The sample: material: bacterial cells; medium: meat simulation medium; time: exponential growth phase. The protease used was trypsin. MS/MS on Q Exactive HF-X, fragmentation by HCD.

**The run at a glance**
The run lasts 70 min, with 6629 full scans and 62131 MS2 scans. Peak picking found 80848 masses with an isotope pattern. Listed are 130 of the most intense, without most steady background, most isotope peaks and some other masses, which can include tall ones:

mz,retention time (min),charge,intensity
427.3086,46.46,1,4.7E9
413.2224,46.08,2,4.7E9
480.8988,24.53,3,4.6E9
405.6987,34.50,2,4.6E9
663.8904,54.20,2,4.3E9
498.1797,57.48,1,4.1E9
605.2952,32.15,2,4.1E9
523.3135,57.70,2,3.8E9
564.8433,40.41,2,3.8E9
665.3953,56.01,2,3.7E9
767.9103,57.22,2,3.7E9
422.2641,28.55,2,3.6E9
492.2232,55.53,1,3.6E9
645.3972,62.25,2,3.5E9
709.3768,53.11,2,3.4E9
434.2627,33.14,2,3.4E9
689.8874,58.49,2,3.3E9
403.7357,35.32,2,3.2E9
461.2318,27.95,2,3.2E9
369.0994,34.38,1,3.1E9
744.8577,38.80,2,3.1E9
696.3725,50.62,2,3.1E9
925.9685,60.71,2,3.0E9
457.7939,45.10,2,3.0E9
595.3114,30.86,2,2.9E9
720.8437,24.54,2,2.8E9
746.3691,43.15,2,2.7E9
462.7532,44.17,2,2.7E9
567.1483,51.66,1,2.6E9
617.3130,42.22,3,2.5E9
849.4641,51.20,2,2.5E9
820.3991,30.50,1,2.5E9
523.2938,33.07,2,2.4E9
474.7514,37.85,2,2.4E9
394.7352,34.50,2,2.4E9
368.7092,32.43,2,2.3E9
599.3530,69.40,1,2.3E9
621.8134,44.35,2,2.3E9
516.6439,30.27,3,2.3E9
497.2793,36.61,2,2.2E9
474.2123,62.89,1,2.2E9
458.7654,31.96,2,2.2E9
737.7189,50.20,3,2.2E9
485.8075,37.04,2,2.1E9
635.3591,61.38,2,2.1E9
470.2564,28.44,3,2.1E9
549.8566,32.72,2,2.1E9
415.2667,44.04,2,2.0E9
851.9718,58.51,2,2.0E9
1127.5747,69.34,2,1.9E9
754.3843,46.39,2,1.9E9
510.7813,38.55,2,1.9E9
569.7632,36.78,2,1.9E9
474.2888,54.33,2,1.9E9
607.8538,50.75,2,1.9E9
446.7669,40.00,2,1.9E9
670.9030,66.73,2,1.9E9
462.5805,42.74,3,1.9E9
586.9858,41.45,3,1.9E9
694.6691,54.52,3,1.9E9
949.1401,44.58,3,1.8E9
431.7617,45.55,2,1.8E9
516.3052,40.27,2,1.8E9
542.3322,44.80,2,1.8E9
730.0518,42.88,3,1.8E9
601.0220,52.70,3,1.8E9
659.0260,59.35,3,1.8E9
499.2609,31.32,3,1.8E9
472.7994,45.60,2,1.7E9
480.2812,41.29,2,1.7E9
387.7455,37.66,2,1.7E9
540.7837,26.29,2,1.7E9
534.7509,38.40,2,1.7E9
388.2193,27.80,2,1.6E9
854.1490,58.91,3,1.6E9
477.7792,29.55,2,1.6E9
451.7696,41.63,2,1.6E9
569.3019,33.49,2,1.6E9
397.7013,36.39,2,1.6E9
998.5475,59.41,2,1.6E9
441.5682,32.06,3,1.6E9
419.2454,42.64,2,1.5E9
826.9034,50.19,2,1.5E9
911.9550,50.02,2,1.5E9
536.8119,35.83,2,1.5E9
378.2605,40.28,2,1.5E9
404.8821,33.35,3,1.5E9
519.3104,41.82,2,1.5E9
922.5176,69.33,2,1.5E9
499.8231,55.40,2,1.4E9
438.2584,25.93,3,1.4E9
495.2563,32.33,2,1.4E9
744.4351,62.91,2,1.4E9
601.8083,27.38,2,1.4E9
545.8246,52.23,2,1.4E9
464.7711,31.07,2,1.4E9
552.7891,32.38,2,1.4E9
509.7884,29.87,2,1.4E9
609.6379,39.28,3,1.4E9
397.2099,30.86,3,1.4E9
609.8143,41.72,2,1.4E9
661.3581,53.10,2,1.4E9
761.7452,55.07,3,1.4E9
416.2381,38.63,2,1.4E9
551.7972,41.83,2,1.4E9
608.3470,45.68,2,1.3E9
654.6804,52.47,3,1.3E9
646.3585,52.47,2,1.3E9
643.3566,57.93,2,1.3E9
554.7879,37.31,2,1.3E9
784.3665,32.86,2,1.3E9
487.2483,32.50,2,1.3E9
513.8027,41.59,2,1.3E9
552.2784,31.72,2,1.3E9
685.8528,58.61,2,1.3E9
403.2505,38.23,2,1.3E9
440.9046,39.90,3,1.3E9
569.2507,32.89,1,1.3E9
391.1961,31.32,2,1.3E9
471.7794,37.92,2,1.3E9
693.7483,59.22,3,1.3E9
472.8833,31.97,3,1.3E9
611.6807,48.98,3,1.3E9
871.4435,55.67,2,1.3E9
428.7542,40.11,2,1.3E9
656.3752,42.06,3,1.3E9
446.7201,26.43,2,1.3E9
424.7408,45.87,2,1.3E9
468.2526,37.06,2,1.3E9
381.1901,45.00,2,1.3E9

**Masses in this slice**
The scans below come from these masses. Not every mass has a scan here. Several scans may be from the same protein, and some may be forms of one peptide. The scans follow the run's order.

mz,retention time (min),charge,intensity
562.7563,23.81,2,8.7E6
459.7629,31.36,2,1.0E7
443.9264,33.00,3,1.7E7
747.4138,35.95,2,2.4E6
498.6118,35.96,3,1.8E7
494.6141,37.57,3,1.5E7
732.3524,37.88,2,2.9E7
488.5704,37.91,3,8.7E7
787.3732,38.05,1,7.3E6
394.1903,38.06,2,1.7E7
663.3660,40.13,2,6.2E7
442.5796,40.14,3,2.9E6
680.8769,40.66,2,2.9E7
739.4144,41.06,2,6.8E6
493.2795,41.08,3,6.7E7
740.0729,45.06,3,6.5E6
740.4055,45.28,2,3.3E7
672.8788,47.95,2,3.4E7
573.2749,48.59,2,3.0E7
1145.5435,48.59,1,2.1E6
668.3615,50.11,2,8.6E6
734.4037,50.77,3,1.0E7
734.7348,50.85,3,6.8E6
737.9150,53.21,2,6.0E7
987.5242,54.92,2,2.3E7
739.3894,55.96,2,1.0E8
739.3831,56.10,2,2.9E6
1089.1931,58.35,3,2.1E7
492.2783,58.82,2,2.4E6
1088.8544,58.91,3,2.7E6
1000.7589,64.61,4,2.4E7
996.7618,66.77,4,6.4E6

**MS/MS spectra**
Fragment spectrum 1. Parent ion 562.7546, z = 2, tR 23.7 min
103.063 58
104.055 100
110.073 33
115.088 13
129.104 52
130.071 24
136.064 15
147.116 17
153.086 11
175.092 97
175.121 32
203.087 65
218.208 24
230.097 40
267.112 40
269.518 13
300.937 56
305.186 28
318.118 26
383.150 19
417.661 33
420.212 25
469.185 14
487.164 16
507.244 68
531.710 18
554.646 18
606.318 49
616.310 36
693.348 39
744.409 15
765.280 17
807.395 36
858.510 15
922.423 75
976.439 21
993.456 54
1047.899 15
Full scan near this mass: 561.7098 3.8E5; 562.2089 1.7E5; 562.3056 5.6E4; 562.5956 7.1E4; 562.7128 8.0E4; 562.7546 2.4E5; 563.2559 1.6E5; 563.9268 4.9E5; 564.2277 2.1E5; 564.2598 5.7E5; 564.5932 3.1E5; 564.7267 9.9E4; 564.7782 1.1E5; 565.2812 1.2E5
Candidate: MADNSVSDASK - almost certain
Peak identities:
104.055: Imm-M
129.104: y1-18
147.116: y1
175.092: a2
203.087: b2
305.186: y3
318.118: b3
420.212: y4
507.244: y5
606.318: y6
693.348: y7
807.395: y8
922.423: y9
976.439: y10-17
993.456: y10

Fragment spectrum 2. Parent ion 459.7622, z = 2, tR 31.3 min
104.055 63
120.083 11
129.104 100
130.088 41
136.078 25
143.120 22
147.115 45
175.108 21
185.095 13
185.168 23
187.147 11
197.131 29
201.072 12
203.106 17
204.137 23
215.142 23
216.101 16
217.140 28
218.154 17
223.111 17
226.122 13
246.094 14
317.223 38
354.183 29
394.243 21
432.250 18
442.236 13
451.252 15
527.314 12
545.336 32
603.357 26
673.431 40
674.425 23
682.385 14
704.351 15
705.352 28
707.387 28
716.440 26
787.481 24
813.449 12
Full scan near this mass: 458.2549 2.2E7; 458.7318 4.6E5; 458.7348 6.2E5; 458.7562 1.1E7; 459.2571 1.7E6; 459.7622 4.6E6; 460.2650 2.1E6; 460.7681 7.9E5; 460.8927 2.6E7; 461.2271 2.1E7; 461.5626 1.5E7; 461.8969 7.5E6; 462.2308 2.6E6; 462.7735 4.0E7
Candidate: MNKIDLGK - almost certain
Peak identities:
104.055: Imm-M
129.104: y1-18
130.088: y1-17
147.115: y1
204.137: y2
246.094: b2
317.223: y3
394.243: y7(2+)
432.250: y4
451.252: precursor-17(2+)
545.336: y5
673.431: y6
787.481: y7

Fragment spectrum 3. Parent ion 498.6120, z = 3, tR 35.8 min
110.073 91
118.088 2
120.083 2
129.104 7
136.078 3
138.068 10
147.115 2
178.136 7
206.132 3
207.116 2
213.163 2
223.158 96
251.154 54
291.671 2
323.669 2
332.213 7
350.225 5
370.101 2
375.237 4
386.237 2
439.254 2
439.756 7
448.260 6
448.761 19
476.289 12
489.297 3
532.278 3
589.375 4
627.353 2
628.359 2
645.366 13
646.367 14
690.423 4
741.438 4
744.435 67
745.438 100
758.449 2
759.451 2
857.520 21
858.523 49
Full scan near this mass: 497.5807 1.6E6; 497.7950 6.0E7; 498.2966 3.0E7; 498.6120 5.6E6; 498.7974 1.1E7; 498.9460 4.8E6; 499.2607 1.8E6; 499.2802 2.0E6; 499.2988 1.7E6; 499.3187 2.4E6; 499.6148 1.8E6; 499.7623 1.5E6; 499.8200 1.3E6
Candidate: IKDAAM(+15.99)ASTITLSR - highly likely
Peak identities:
323.669: b6(2+)
375.237: y3
476.289: y4
589.375: y5
690.423: y6
759.451: y7-18
Probable second peptide in the scan: HIVIREEV/2 at m/z 497.79, with y1 118.088, b2 251.154, b3 350.225, y4 532.278, y5 645.366, y6 744.435, y7 857.520

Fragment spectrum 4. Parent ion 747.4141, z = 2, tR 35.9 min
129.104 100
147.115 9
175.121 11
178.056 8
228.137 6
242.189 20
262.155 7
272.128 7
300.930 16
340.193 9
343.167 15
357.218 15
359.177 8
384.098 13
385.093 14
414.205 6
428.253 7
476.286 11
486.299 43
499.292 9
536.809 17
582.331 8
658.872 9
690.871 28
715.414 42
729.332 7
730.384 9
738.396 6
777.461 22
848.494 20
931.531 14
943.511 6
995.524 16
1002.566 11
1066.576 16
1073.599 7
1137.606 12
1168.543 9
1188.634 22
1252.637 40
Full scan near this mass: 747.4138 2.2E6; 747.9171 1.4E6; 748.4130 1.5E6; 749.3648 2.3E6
Candidate: IKDAAM(+15.99)ASTITLSR - almost certain
Peak identities:
175.121: y1
242.189: b2
262.155: y2
340.193: b3-17
357.218: b3
428.253: b4
476.286: y4
499.292: b5
582.331: b6-64
658.872: y13-64(2+)
690.871: y13(2+)
715.414: precursor-64(2+)
738.396: precursor-18(2+)
777.461: y7
848.494: y8
931.531: y9-64
995.524: y9
1002.566: y10-64
1066.576: y10
1137.606: y11
1188.634: y12-64
1252.637: y12

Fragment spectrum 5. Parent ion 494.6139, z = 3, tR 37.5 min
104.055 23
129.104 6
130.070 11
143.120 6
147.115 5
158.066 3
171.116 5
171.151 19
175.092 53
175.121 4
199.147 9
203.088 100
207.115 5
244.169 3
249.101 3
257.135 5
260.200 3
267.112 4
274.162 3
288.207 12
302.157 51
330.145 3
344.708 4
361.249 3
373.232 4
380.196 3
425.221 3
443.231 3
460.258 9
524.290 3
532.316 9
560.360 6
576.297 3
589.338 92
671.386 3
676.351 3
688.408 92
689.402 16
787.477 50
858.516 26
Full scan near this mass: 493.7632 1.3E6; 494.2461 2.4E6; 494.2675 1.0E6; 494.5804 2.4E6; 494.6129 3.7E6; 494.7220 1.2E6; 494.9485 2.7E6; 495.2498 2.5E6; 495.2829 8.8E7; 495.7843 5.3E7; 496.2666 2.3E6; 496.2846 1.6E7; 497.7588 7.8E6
Candidate: EHIINSVEGSLKR - highly likely
Peak identities:
175.121: y1
249.101: b2-18
267.112: b2
380.196: b3
560.360: y5
671.386: y6-18
676.351: b6-18
689.402: y6

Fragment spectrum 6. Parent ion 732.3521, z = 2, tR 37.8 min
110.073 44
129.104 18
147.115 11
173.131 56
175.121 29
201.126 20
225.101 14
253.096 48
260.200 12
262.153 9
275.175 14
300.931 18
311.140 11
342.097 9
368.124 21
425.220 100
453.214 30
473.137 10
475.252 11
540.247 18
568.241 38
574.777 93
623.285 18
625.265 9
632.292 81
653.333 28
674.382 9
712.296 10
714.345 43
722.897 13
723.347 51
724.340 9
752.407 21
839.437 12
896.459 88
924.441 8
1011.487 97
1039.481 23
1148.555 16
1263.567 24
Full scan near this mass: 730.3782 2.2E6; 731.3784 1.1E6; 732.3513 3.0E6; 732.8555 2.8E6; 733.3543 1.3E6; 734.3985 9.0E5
Candidate: SIDHDGSVLDYSR - almost certain
Peak identities:
110.073: Imm-H
173.131: a2
175.121: y1
201.126: b2
225.101: internal DH-28
253.096: internal DH
262.153: y2
368.124: internal DHD
425.220: y3
453.214: b4
540.247: y4
568.241: b5
574.777: y10(2+)
623.285: y11-18(2+)
625.265: b6
632.292: y11(2+)
653.333: y5
712.296: b7
723.347: precursor-18(2+)
752.407: y6
839.437: y7
896.459: y8
1011.487: y9
1039.481: b10
1148.555: y10
1263.567: y11

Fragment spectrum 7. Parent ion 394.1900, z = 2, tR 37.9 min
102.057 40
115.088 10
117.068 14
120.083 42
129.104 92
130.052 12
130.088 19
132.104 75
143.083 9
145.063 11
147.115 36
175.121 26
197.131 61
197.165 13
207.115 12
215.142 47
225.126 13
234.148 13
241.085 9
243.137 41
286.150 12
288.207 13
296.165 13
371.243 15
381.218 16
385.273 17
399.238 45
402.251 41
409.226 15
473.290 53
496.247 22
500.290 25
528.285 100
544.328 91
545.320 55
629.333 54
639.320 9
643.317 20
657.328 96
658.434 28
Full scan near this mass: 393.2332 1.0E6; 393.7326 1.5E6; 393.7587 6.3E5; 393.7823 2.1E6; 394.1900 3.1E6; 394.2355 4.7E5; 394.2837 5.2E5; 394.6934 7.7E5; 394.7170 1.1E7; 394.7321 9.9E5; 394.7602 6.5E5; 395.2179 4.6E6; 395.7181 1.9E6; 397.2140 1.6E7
Candidate: GSFDFSK - highly likely
Peak identities:
117.068: a2
120.083: Imm-F
129.104: y1-18
130.088: y1-17
145.063: b2
147.115: y1
234.148: y2
381.218: y3
496.247: y4
643.317: y5

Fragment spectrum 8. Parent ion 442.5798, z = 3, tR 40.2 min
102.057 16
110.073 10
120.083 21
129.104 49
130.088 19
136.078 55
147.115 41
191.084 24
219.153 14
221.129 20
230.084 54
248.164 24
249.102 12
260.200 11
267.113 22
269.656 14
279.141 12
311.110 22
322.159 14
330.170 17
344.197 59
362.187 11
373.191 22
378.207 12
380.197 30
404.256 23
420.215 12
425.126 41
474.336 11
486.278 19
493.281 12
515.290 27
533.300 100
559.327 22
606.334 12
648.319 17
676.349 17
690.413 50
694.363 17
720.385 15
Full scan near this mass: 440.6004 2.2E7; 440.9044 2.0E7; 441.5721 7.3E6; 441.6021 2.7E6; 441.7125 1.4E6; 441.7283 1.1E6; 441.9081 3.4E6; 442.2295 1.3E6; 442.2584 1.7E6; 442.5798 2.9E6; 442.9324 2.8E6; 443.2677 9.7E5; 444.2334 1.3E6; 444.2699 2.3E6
Compared with scan 5, this peptide measures about 156.10 Da lighter. The peaks in common include that scan's b2 and b3. Moved by the same mass: that scan's y5 to 404.256 (y4 here), y6 to 533.300 (y5 here).
Candidate: EHIINSVEGSLK - almost certain
Peak identities:
102.057: a1
110.073: Imm-H
129.104: y1-18
130.088: y1-17
147.115: y1
249.102: b2-18
260.200: y2
267.113: b2
362.187: b3-18
380.197: b3
404.256: y4
493.281: b4
515.290: y5-18
533.300: y5
676.349: b6-18
694.363: b6

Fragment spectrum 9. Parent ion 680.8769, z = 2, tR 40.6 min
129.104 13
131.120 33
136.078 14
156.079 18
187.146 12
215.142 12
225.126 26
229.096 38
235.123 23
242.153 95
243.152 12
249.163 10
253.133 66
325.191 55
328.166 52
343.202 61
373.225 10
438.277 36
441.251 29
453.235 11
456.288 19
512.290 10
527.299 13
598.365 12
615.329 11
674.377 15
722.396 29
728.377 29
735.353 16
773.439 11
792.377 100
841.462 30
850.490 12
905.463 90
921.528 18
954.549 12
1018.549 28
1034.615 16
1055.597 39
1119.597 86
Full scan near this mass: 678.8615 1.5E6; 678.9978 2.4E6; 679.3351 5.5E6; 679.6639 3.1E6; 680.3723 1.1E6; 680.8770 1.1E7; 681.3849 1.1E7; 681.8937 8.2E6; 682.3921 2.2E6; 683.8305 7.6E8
Candidate: IQTIIGTM(+15.99)NPTR - almost certain
Peak identities:
187.146: internal TI-28
215.142: internal TI
225.126: b2-17
242.153: b2
325.191: b3-18
343.202: b3
373.225: y3
438.277: b4-18
453.235: y8(2+)
456.288: b4
615.329: y11-18(2+)
728.377: y7-64
735.353: y6
792.377: y7
841.462: y8-64
905.463: y8
954.549: y9-64
1018.549: y9
1055.597: y10-64
1119.597: y10

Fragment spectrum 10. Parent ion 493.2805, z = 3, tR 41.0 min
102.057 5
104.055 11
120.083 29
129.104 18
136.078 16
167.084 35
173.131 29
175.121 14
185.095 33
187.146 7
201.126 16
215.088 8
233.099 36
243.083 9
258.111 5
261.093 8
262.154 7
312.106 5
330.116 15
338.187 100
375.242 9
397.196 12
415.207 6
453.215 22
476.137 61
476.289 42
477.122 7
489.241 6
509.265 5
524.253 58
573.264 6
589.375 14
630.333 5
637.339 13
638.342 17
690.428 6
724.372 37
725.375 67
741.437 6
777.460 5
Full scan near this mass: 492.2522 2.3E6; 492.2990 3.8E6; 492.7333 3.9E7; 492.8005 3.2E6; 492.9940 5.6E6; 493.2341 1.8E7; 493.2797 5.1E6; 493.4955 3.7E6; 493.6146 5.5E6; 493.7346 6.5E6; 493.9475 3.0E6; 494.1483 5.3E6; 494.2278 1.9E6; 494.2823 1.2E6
Compared with scan 4, the neutral mass is about 15.99 Da lighter. Shared peaks include that scan's y1, y2, y4 and y7.
Candidate: IKDAAMASTITLSR - highly likely
Peak identities:
104.055: Imm-M
175.121: y1
262.154: y2
375.242: y3
476.289: y4
589.375: y5
630.333: b6
690.428: y6
777.460: y7
Probable second peptide in the scan: EMSLADYR/2 at m/z 492.73, with b2 261.093, y2 338.187, y3 453.215, y4 524.253, y5 637.339, y6 724.372

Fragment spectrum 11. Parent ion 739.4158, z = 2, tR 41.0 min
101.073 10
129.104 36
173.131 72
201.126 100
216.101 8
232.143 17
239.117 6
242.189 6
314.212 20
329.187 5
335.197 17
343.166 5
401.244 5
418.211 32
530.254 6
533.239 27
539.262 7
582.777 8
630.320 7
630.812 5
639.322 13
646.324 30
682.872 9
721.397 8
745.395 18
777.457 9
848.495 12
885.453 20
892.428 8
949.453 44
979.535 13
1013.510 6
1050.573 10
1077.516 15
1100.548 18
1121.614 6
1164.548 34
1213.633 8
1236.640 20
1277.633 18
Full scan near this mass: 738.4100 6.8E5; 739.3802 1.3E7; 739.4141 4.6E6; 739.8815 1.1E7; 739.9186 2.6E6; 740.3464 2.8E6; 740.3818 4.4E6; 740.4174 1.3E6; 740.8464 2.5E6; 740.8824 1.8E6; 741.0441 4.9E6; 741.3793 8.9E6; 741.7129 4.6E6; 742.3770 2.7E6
Against scan 4, the neutral mass is about 16.00 Da lighter. Recurring here: that scan's b2, y7 and y8. Moved by the same mass, divided by the ion's charge: that scan's y9 to 979.535, y10 to 1050.573, y11 to 1121.614, y12 to 1236.640, y13(2+) to 682.872.
Candidate: IKDAAMASTITLSR - highly likely
Peak identities:
242.189: b2
682.872: y13(2+)
777.457: y7
848.495: y8
979.535: y9
1050.573: y10
1121.614: y11
1236.640: y12

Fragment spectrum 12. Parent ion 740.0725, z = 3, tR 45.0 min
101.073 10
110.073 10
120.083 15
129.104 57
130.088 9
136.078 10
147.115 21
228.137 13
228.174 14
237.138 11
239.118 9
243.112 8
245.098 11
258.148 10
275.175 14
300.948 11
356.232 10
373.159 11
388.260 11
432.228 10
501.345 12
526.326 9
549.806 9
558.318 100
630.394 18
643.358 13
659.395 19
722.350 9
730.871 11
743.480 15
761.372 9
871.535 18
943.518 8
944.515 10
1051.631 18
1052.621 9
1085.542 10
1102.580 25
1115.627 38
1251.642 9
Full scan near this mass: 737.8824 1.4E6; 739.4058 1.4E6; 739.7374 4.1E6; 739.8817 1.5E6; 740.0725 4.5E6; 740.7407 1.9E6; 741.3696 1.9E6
Candidate: VKQFGVSNQNPM(+15.99)QIELLQK isolated at M+1 - highly likely
Peak identities:
101.073: Imm-Q
120.083: Imm-F
129.104: y1-18
130.088: y1-17
147.115: y1
228.174: b2
243.112: internal NQ
245.098: internal PM(+15.99)
258.148: y2-17
275.175: y2
356.232: b3
373.159: internal PM(+15.99)Q
388.260: y3
432.228: internal QFGV
501.345: y4
549.806: y9-17(2+)
558.318: y9(2+)
630.394: y5
659.395: b6
743.480: y6
871.535: y7
1051.631: y9-64
1085.542: b10-17
1102.580: b10
1115.627: y9

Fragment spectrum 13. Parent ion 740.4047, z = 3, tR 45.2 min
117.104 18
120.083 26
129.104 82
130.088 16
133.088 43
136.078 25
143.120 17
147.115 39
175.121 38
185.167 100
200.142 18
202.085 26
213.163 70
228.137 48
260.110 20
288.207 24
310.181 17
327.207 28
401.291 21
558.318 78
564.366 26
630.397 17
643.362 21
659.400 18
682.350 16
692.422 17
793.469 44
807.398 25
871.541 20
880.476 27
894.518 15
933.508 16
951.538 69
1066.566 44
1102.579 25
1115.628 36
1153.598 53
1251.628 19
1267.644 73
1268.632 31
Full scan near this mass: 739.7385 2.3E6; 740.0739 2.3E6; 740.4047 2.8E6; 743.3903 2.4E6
Candidate: VKQFGVSNQNPM(+15.99)QIELLQK isolated at M+2 - about even
Peak identities:
120.083: Imm-F
129.104: y1-18
130.088: y1-17
147.115: y1
558.318: y9(2+)
630.397: y5
659.400: b6
871.541: y7
1102.579: b10
1115.628: y9

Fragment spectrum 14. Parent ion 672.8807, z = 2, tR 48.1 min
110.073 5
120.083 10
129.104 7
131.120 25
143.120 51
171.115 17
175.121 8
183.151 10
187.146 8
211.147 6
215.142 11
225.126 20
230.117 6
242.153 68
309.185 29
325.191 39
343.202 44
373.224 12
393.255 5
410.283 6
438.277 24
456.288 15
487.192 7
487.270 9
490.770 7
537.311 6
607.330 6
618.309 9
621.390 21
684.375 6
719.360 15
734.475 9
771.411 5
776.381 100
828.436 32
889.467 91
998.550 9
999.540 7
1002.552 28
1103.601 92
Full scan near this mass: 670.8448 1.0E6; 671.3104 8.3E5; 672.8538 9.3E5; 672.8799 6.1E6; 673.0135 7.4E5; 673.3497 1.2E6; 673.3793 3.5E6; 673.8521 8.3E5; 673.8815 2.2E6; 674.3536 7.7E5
Relative to scan 9, the neutral mass is about 15.99 Da lighter. Shared peaks include scan 9's b2, b3, b4 and y3. Moved by the same mass: that scan's y6 to 719.360, y7 to 776.381, y8 to 889.467, y9 to 1002.552, y10 to 1103.601.
Candidate: IQTIIGTMNPTR - almost certain
Peak identities:
143.120: internal IG-28
171.115: internal IG
175.121: y1
187.146: internal TI-28
215.142: internal TI
225.126: b2-17
230.117: internal QT
242.153: b2
325.191: b3-18
343.202: b3
373.224: y3
438.277: b4-18
456.288: b4
487.270: y4
607.330: y11-18(2+)
618.309: y5
719.360: y6
776.381: y7
889.467: y8
1002.552: y9
1103.601: y10

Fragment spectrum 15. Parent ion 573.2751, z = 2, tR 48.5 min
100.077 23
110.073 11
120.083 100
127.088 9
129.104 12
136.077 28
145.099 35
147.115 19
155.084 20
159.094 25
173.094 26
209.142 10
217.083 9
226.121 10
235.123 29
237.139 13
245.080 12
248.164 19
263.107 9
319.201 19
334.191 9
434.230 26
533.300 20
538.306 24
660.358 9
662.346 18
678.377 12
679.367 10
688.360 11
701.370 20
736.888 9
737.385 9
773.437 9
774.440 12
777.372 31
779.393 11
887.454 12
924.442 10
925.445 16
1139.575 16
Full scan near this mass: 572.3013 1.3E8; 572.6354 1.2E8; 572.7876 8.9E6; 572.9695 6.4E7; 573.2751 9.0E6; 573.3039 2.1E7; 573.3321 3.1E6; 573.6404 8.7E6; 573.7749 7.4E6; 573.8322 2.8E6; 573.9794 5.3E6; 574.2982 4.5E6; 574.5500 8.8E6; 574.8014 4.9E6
Candidate: EEWYSIYR - highly likely
Peak identities:
136.077: Imm-Y
159.094: Imm-W
538.306: y4
701.370: y5
887.454: y6

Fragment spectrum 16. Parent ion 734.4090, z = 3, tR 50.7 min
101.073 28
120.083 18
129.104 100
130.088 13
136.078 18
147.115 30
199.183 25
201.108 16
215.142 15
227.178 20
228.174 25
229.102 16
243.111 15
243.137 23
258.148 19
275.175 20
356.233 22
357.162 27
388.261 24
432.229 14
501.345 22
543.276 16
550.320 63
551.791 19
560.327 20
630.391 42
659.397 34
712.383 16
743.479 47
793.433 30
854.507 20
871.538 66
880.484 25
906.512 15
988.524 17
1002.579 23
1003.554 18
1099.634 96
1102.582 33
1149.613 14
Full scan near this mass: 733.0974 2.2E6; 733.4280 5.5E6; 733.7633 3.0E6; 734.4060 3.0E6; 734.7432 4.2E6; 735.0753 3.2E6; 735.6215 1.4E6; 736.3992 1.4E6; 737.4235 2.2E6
Candidate: VKQFGVSNQNPMQIELLQK - almost certain
Peak identities:
101.073: Imm-Q
120.083: Imm-F
129.104: y1-18
130.088: y1-17
147.115: y1
199.183: internal LL-28
201.108: internal PM-28
215.142: internal IE-28
227.178: internal LL
228.174: b2
229.102: internal PM
243.111: internal NQ
243.137: internal IE
258.148: y2-17
275.175: y2
356.233: b3
357.162: internal PMQ
388.261: y3
432.229: internal QFGV
501.345: y4
543.276: b10-17(2+)
550.320: y9(2+)
551.791: b10(2+)
560.327: b5
630.391: y5
659.397: b6
712.383: internal PMQIEL
743.479: y6
854.507: y7-17
871.538: y7
1002.579: y8
1099.634: y9
1102.582: b10

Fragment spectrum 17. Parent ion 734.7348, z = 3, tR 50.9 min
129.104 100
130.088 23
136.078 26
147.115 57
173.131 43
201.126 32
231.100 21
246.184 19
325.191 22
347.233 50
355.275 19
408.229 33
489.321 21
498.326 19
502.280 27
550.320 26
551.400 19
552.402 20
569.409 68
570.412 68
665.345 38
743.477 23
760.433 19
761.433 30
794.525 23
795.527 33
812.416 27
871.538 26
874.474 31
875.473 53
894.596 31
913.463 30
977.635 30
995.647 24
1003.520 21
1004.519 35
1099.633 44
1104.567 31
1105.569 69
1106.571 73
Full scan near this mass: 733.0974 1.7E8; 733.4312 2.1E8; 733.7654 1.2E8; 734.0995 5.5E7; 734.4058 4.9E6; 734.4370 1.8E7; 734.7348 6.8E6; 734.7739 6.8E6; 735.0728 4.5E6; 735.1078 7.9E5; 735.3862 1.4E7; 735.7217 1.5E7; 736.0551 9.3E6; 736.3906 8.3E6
Candidate: VKQFGVSNQN(+0.98)PMQIELLQK - less likely / VKQFGVSN(+0.98)QNPMQIELLQK - less likely / VKQFGVSNQ(+0.98)NPMQIELLQK - less likely
Peak identities, assuming the first:
129.104: y1-18
130.088: y1-17
147.115: y1
550.320: y9(2+)
743.477: y6
871.538: y7
1099.633: y9

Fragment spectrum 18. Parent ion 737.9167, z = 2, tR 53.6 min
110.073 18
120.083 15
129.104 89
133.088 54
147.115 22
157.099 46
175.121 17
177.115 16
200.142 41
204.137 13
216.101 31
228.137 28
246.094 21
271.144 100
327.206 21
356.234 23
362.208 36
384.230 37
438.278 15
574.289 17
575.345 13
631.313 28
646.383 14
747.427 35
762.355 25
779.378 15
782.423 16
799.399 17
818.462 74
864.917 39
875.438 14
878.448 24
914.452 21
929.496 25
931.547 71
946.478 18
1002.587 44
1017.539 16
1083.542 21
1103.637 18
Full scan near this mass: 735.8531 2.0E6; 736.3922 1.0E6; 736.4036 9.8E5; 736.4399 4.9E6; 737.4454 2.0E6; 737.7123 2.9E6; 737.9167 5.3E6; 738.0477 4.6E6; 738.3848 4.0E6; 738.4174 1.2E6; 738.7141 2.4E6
Candidate: GVTNTAIATAWITR - almost certain
Peak identities:
129.104: a2
157.099: b2
175.121: y1
646.383: y5
747.427: y6
818.462: y7
931.547: y8
1002.587: y9
1103.637: y10

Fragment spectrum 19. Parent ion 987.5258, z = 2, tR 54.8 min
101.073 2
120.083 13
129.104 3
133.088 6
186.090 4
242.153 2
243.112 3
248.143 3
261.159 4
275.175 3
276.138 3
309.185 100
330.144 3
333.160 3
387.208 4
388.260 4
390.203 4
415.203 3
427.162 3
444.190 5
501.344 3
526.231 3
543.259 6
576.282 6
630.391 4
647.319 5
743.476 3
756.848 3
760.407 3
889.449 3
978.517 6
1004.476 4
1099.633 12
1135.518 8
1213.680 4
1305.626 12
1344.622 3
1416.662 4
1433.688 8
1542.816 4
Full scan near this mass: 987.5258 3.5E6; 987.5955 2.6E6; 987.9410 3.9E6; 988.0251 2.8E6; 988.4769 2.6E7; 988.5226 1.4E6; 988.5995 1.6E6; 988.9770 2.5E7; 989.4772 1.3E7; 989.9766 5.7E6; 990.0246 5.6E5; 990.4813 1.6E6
Compared with scan 16, this peptide measures about 227.17 Da lighter. Recurring here: scan 16's y2, y3, y4, y5, y6 and y9. Moved by the same mass: that scan's b5 to 333.160 (b3 here).
Candidate: QFGVSNQNPMQIELLQK - almost certain
Peak identities:
101.073: a1
120.083: Imm-F
129.104: y1-18
248.143: a2
275.175: y2
276.138: b2
330.144: internal SNQ
333.160: b3
388.260: y3
415.203: b4-17
444.190: internal SNQN
501.344: y4
630.391: y5
743.476: y6
978.517: precursor-18(2+)
1099.633: y9
1213.680: y10
1542.816: y13

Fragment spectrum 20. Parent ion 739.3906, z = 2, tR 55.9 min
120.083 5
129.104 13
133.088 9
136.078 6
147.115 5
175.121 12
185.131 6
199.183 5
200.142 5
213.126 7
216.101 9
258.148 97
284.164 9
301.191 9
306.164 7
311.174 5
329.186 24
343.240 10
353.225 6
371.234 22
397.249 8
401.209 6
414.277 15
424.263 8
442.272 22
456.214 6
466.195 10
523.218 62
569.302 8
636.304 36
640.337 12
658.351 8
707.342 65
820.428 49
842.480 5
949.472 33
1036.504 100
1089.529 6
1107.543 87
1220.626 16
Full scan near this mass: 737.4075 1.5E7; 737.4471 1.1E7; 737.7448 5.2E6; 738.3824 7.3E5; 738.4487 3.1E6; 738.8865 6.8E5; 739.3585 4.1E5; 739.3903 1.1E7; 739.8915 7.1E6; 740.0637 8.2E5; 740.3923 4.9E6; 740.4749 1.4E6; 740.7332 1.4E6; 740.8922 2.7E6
Candidate: SGLLASEIALGC(+57.02)MR - almost certain
Peak identities:
175.121: y1
185.131: internal LA
258.148: b3
306.164: y2
343.240: a4
353.225: b4-18
371.234: b4
401.209: internal LASE
414.277: a5
424.263: b5-18
442.272: b5
466.195: y3
523.218: y4
636.304: y5
640.337: b7-18
658.351: b7
707.342: y6
820.428: y7
842.480: b9
949.472: y8
1036.504: y9
1089.529: y10-18
1107.543: y10
1220.626: y11

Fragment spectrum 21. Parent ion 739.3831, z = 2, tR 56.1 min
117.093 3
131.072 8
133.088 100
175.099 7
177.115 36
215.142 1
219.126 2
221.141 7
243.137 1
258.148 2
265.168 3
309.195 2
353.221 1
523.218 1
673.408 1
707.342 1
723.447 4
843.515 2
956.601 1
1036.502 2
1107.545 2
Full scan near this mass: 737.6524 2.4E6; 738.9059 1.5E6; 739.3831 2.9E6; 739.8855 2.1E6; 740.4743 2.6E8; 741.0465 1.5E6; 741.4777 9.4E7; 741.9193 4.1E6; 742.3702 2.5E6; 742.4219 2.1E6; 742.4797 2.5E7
Same precursor as scan 20 and at about the same time. Shared peaks include scan 20's b3, y4, y6, y9 and y10.
Candidate: SGLLASEIALGC(+57.02)MR - highly likely
Peak identities:
258.148: b3
353.221: b4-18
523.218: y4
707.342: y6
1036.502: y9
1107.545: y10

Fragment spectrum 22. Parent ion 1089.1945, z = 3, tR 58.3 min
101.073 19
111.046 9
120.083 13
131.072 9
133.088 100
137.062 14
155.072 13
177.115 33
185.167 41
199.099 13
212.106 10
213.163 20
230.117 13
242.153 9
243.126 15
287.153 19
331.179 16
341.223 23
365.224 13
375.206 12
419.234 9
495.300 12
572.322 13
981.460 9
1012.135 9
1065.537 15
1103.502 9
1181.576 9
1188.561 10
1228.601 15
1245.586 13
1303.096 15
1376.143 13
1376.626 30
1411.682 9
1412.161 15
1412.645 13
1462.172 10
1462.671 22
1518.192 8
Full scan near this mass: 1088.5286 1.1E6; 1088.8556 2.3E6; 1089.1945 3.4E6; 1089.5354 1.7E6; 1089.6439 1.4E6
Candidate: VIQTAFDN(+0.98)GIDFYDHADIYGGGASEEIFAK isolated at M+1 - about even
Peak identities:
101.073: Imm-Q
120.083: Imm-F
185.167: a2
213.163: b2
341.223: b3
365.224: y3
495.300: b5-18
1065.537: y11
1228.601: y12
1245.586: y23(2+)
1303.096: y24(2+)
1376.626: y25(2+)
1462.671: y27(2+)
1518.192: y28-17(2+)

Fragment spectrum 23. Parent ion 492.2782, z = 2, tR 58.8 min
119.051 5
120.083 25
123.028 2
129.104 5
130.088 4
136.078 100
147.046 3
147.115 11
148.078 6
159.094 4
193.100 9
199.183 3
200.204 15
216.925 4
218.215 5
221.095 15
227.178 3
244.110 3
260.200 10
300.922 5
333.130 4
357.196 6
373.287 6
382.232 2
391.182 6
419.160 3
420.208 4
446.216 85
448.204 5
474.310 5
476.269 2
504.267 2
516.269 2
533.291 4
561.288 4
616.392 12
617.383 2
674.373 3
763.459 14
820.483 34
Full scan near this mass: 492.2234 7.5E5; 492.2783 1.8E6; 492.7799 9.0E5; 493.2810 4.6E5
Candidate: YGFGWILK - almost certain
Peak identities:
120.083: Imm-F
129.104: y1-18
130.088: y1-17
136.078: Imm-Y
147.115: y1
159.094: Imm-W
193.100: a2
199.183: internal IL-28
221.095: b2
227.178: internal IL
244.110: internal GW
260.200: y2
357.196: internal GWI
373.287: y3
382.232: y6(2+)
391.182: internal FGW
448.204: internal GFGW
504.267: internal FGWI
616.392: y5
763.459: y6
820.483: y7

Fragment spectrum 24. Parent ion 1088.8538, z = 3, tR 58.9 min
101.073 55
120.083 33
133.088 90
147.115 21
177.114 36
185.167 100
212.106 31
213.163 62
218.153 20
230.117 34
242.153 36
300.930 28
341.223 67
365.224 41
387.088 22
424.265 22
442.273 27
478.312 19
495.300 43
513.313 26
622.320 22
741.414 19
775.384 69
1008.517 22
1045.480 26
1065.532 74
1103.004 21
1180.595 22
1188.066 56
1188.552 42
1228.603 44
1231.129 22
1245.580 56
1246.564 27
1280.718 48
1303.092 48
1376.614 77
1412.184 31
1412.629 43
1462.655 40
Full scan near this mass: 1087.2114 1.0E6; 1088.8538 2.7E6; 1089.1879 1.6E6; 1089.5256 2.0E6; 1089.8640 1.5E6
Candidate: VIQTAFDN(+0.98)GIDFYDHADIYGGGASEEIFAK - highly likely
Peak identities:
101.073: Imm-Q
120.083: Imm-F
147.115: y1
185.167: a2
212.106: internal QT-18
213.163: b2
218.153: y2
230.117: internal QT
242.153: internal IQ
341.223: b3
365.224: y3
424.265: b4-18
442.273: b4
478.312: y4
495.300: b5-18
513.313: b5
1008.517: y10
1045.480: y19(2+)
1065.532: y11
1103.004: y20(2+)
1188.066: y22(2+)
1228.603: y12
1245.580: y23(2+)
1303.092: y24(2+)
1376.614: y25(2+)
1462.655: y27(2+)

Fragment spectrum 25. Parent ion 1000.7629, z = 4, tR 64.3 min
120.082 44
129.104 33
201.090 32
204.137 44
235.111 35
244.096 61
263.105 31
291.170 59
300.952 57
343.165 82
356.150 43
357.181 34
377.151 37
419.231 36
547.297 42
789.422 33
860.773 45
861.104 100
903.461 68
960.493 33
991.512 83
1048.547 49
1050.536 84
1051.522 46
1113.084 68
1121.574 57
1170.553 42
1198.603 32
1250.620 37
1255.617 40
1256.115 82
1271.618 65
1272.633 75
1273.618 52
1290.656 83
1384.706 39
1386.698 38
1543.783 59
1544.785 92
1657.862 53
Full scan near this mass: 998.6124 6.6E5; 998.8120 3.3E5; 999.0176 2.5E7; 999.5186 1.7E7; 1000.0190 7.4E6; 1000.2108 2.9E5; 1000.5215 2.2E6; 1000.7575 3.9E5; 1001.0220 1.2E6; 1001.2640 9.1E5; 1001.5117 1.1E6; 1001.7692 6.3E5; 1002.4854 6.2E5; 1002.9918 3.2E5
Candidate: LNM(+15.99)DYLDALVLHRPDTLVEPEEVAEAFNELQQSGK - highly likely
Peak identities:
120.082: Imm-F
129.104: y1-18
204.137: y2
291.170: y3
356.150: internal EPE
357.181: internal NEL
419.231: y4
547.297: y5
789.422: y7
860.773: b22(3+)
861.104: b22(3+)+i
903.461: y8
960.493: b25(3+)
1050.536: y9
1113.084: b19(2+)
1121.574: y10
1250.620: y11
1290.656: b22(2+)

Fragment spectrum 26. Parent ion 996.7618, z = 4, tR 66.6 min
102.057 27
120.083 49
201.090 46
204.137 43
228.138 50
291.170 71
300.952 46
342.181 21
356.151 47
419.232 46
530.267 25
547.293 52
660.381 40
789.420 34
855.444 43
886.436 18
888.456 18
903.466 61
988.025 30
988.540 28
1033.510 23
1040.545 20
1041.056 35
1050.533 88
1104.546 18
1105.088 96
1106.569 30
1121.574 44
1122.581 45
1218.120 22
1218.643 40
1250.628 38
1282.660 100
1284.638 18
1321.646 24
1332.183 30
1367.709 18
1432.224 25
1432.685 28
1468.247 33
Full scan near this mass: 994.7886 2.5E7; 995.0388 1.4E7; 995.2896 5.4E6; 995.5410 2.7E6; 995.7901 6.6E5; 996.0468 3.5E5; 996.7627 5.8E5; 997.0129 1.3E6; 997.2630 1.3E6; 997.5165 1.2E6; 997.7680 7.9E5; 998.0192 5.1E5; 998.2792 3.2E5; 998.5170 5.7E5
Relative to scan 25, the neutral mass is about 16.00 Da lighter. Recurring here: that scan's y3, y4, y5, y7, y8, y9, y10 and y11. Shifted by that mass, divided by the ion's charge: scan 25's b19(2+) to 1105.088, b22(2+) to 1282.660, b22(3+) to 855.444.
Candidate: LNMDYLDALVLHRPDTLVEPEEVAEAFNELQQSGK - almost certain
Peak identities:
102.057: Imm-E
120.083: Imm-F
201.090: internal AE
204.137: y2
228.138: b2
291.170: y3
356.151: internal EPE
419.232: y4
530.267: y5-17
547.293: y5
660.381: y6
789.420: y7
855.444: b22(3+)
886.436: y8-17
888.456: b23(3+)
903.466: y8
1033.510: y9-17
1040.545: b18(2+)
1050.533: y9
1104.546: y10-17
1105.088: b19(2+)
1121.574: y10
1122.581: y10+i
1218.120: b21(2+)
1250.628: y11
1282.660: b22(2+)
1284.638: y23-18(2+)
1321.646: y12
1332.183: b23(2+)
1367.709: b24(2+)
1432.224: b25(2+)
1468.247: y26(2+)

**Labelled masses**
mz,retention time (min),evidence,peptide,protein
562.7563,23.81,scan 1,MADNSVSDASK,Aldo/keto reductase (A0AAW9JP74)
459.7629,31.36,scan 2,MNKIDLGK,Aldo/keto reductase (A0AAW9JP74)
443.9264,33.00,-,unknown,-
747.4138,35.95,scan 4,IKDAAM(+15.99)ASTITLSR,Aldo/keto reductase (A0AAW9JP74)
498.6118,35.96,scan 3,IKDAAM(+15.99)ASTITLSR,Aldo/keto reductase (A0AAW9JP74)
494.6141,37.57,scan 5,EHIINSVEGSLKR,Aldo/keto reductase (A0AAW9JP74)
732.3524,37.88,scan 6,SIDHDGSVLDYSR,Aldo/keto reductase (A0AAW9JP74)
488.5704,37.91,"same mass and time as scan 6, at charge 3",SIDHDGSVLDYSR,Aldo/keto reductase (A0AAW9JP74)
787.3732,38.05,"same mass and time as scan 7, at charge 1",GSFDFSK,Aldo/keto reductase (A0AAW9JP74)
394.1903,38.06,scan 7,GSFDFSK,Aldo/keto reductase (A0AAW9JP74)
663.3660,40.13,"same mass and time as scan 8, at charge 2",EHIINSVEGSLK,Aldo/keto reductase (A0AAW9JP74)
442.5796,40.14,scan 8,EHIINSVEGSLK,Aldo/keto reductase (A0AAW9JP74)
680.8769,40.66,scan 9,IQTIIGTM(+15.99)NPTR,Aldo/keto reductase (A0AAW9JP74)
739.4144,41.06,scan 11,IKDAAMASTITLSR,Aldo/keto reductase (A0AAW9JP74)
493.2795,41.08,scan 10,IKDAAMASTITLSR,Aldo/keto reductase (A0AAW9JP74)
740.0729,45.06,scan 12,VKQFGVSNQNPM(+15.99)QIELLQK isolated at M+1,Aldo/keto reductase (A0AAW9JP74)
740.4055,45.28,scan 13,VKQFGVSNQNPM(+15.99)QIELLQK isolated at M+2 (uncertain),"Aldo/keto reductase (A0AAW9JP74), if the peptide is right"
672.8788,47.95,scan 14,IQTIIGTMNPTR,Aldo/keto reductase (A0AAW9JP74)
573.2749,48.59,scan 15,EEWYSIYR,Aldo/keto reductase (A0AAW9JP74)
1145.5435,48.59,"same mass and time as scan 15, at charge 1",EEWYSIYR,Aldo/keto reductase (A0AAW9JP74)
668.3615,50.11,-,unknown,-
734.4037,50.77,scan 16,VKQFGVSNQNPMQIELLQK,Aldo/keto reductase (A0AAW9JP74)
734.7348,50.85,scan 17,VKQFGVSNQN(+0.98)PMQIELLQK (only a guess),"Aldo/keto reductase (A0AAW9JP74), if the peptide is right"
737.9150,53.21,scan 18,GVTNTAIATAWITR,Aldo/keto reductase (A0AAW9JP74)
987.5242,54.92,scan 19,QFGVSNQNPMQIELLQK,Aldo/keto reductase (A0AAW9JP74)
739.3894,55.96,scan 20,SGLLASEIALGC(+57.02)MR,Aldo/keto reductase (A0AAW9JP74)
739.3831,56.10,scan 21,SGLLASEIALGC(+57.02)MR,Aldo/keto reductase (A0AAW9JP74)
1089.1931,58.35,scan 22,VIQTAFDN(+0.98)GIDFYDHADIYGGGASEEIFAK isolated at M+1 (uncertain),"Aldo/keto reductase (A0AAW9JP74), if the peptide is right"
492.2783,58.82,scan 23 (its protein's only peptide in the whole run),YGFGWILK,Transmembrane protein (A0AAW9JUH9) (rests on one peptide)
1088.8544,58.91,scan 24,VIQTAFDN(+0.98)GIDFYDHADIYGGGASEEIFAK,Aldo/keto reductase (A0AAW9JP74)
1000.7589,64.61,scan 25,LNM(+15.99)DYLDALVLHRPDTLVEPEEVAEAFNELQQSGK,Aldo/keto reductase (A0AAW9JP74)
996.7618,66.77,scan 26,LNMDYLDALVLHRPDTLVEPEEVAEAFNELQQSGK,Aldo/keto reductase (A0AAW9JP74)

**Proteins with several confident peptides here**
- Scans 1, 2, 3, 4, 5, 6, 7, 8, 9, 10, 11, 12, 14, 15, 16, 18, 19, 20, 21, 24, 25 and 26: 15 peptides of Aldo/keto reductase (RAK27_00515, A0AAW9JP74). These scans cover residues 1-63, 86-159, 193-205, 247-260 and 265-298 of its 305 residues. Scans 13, 17 and 22 may belong here too.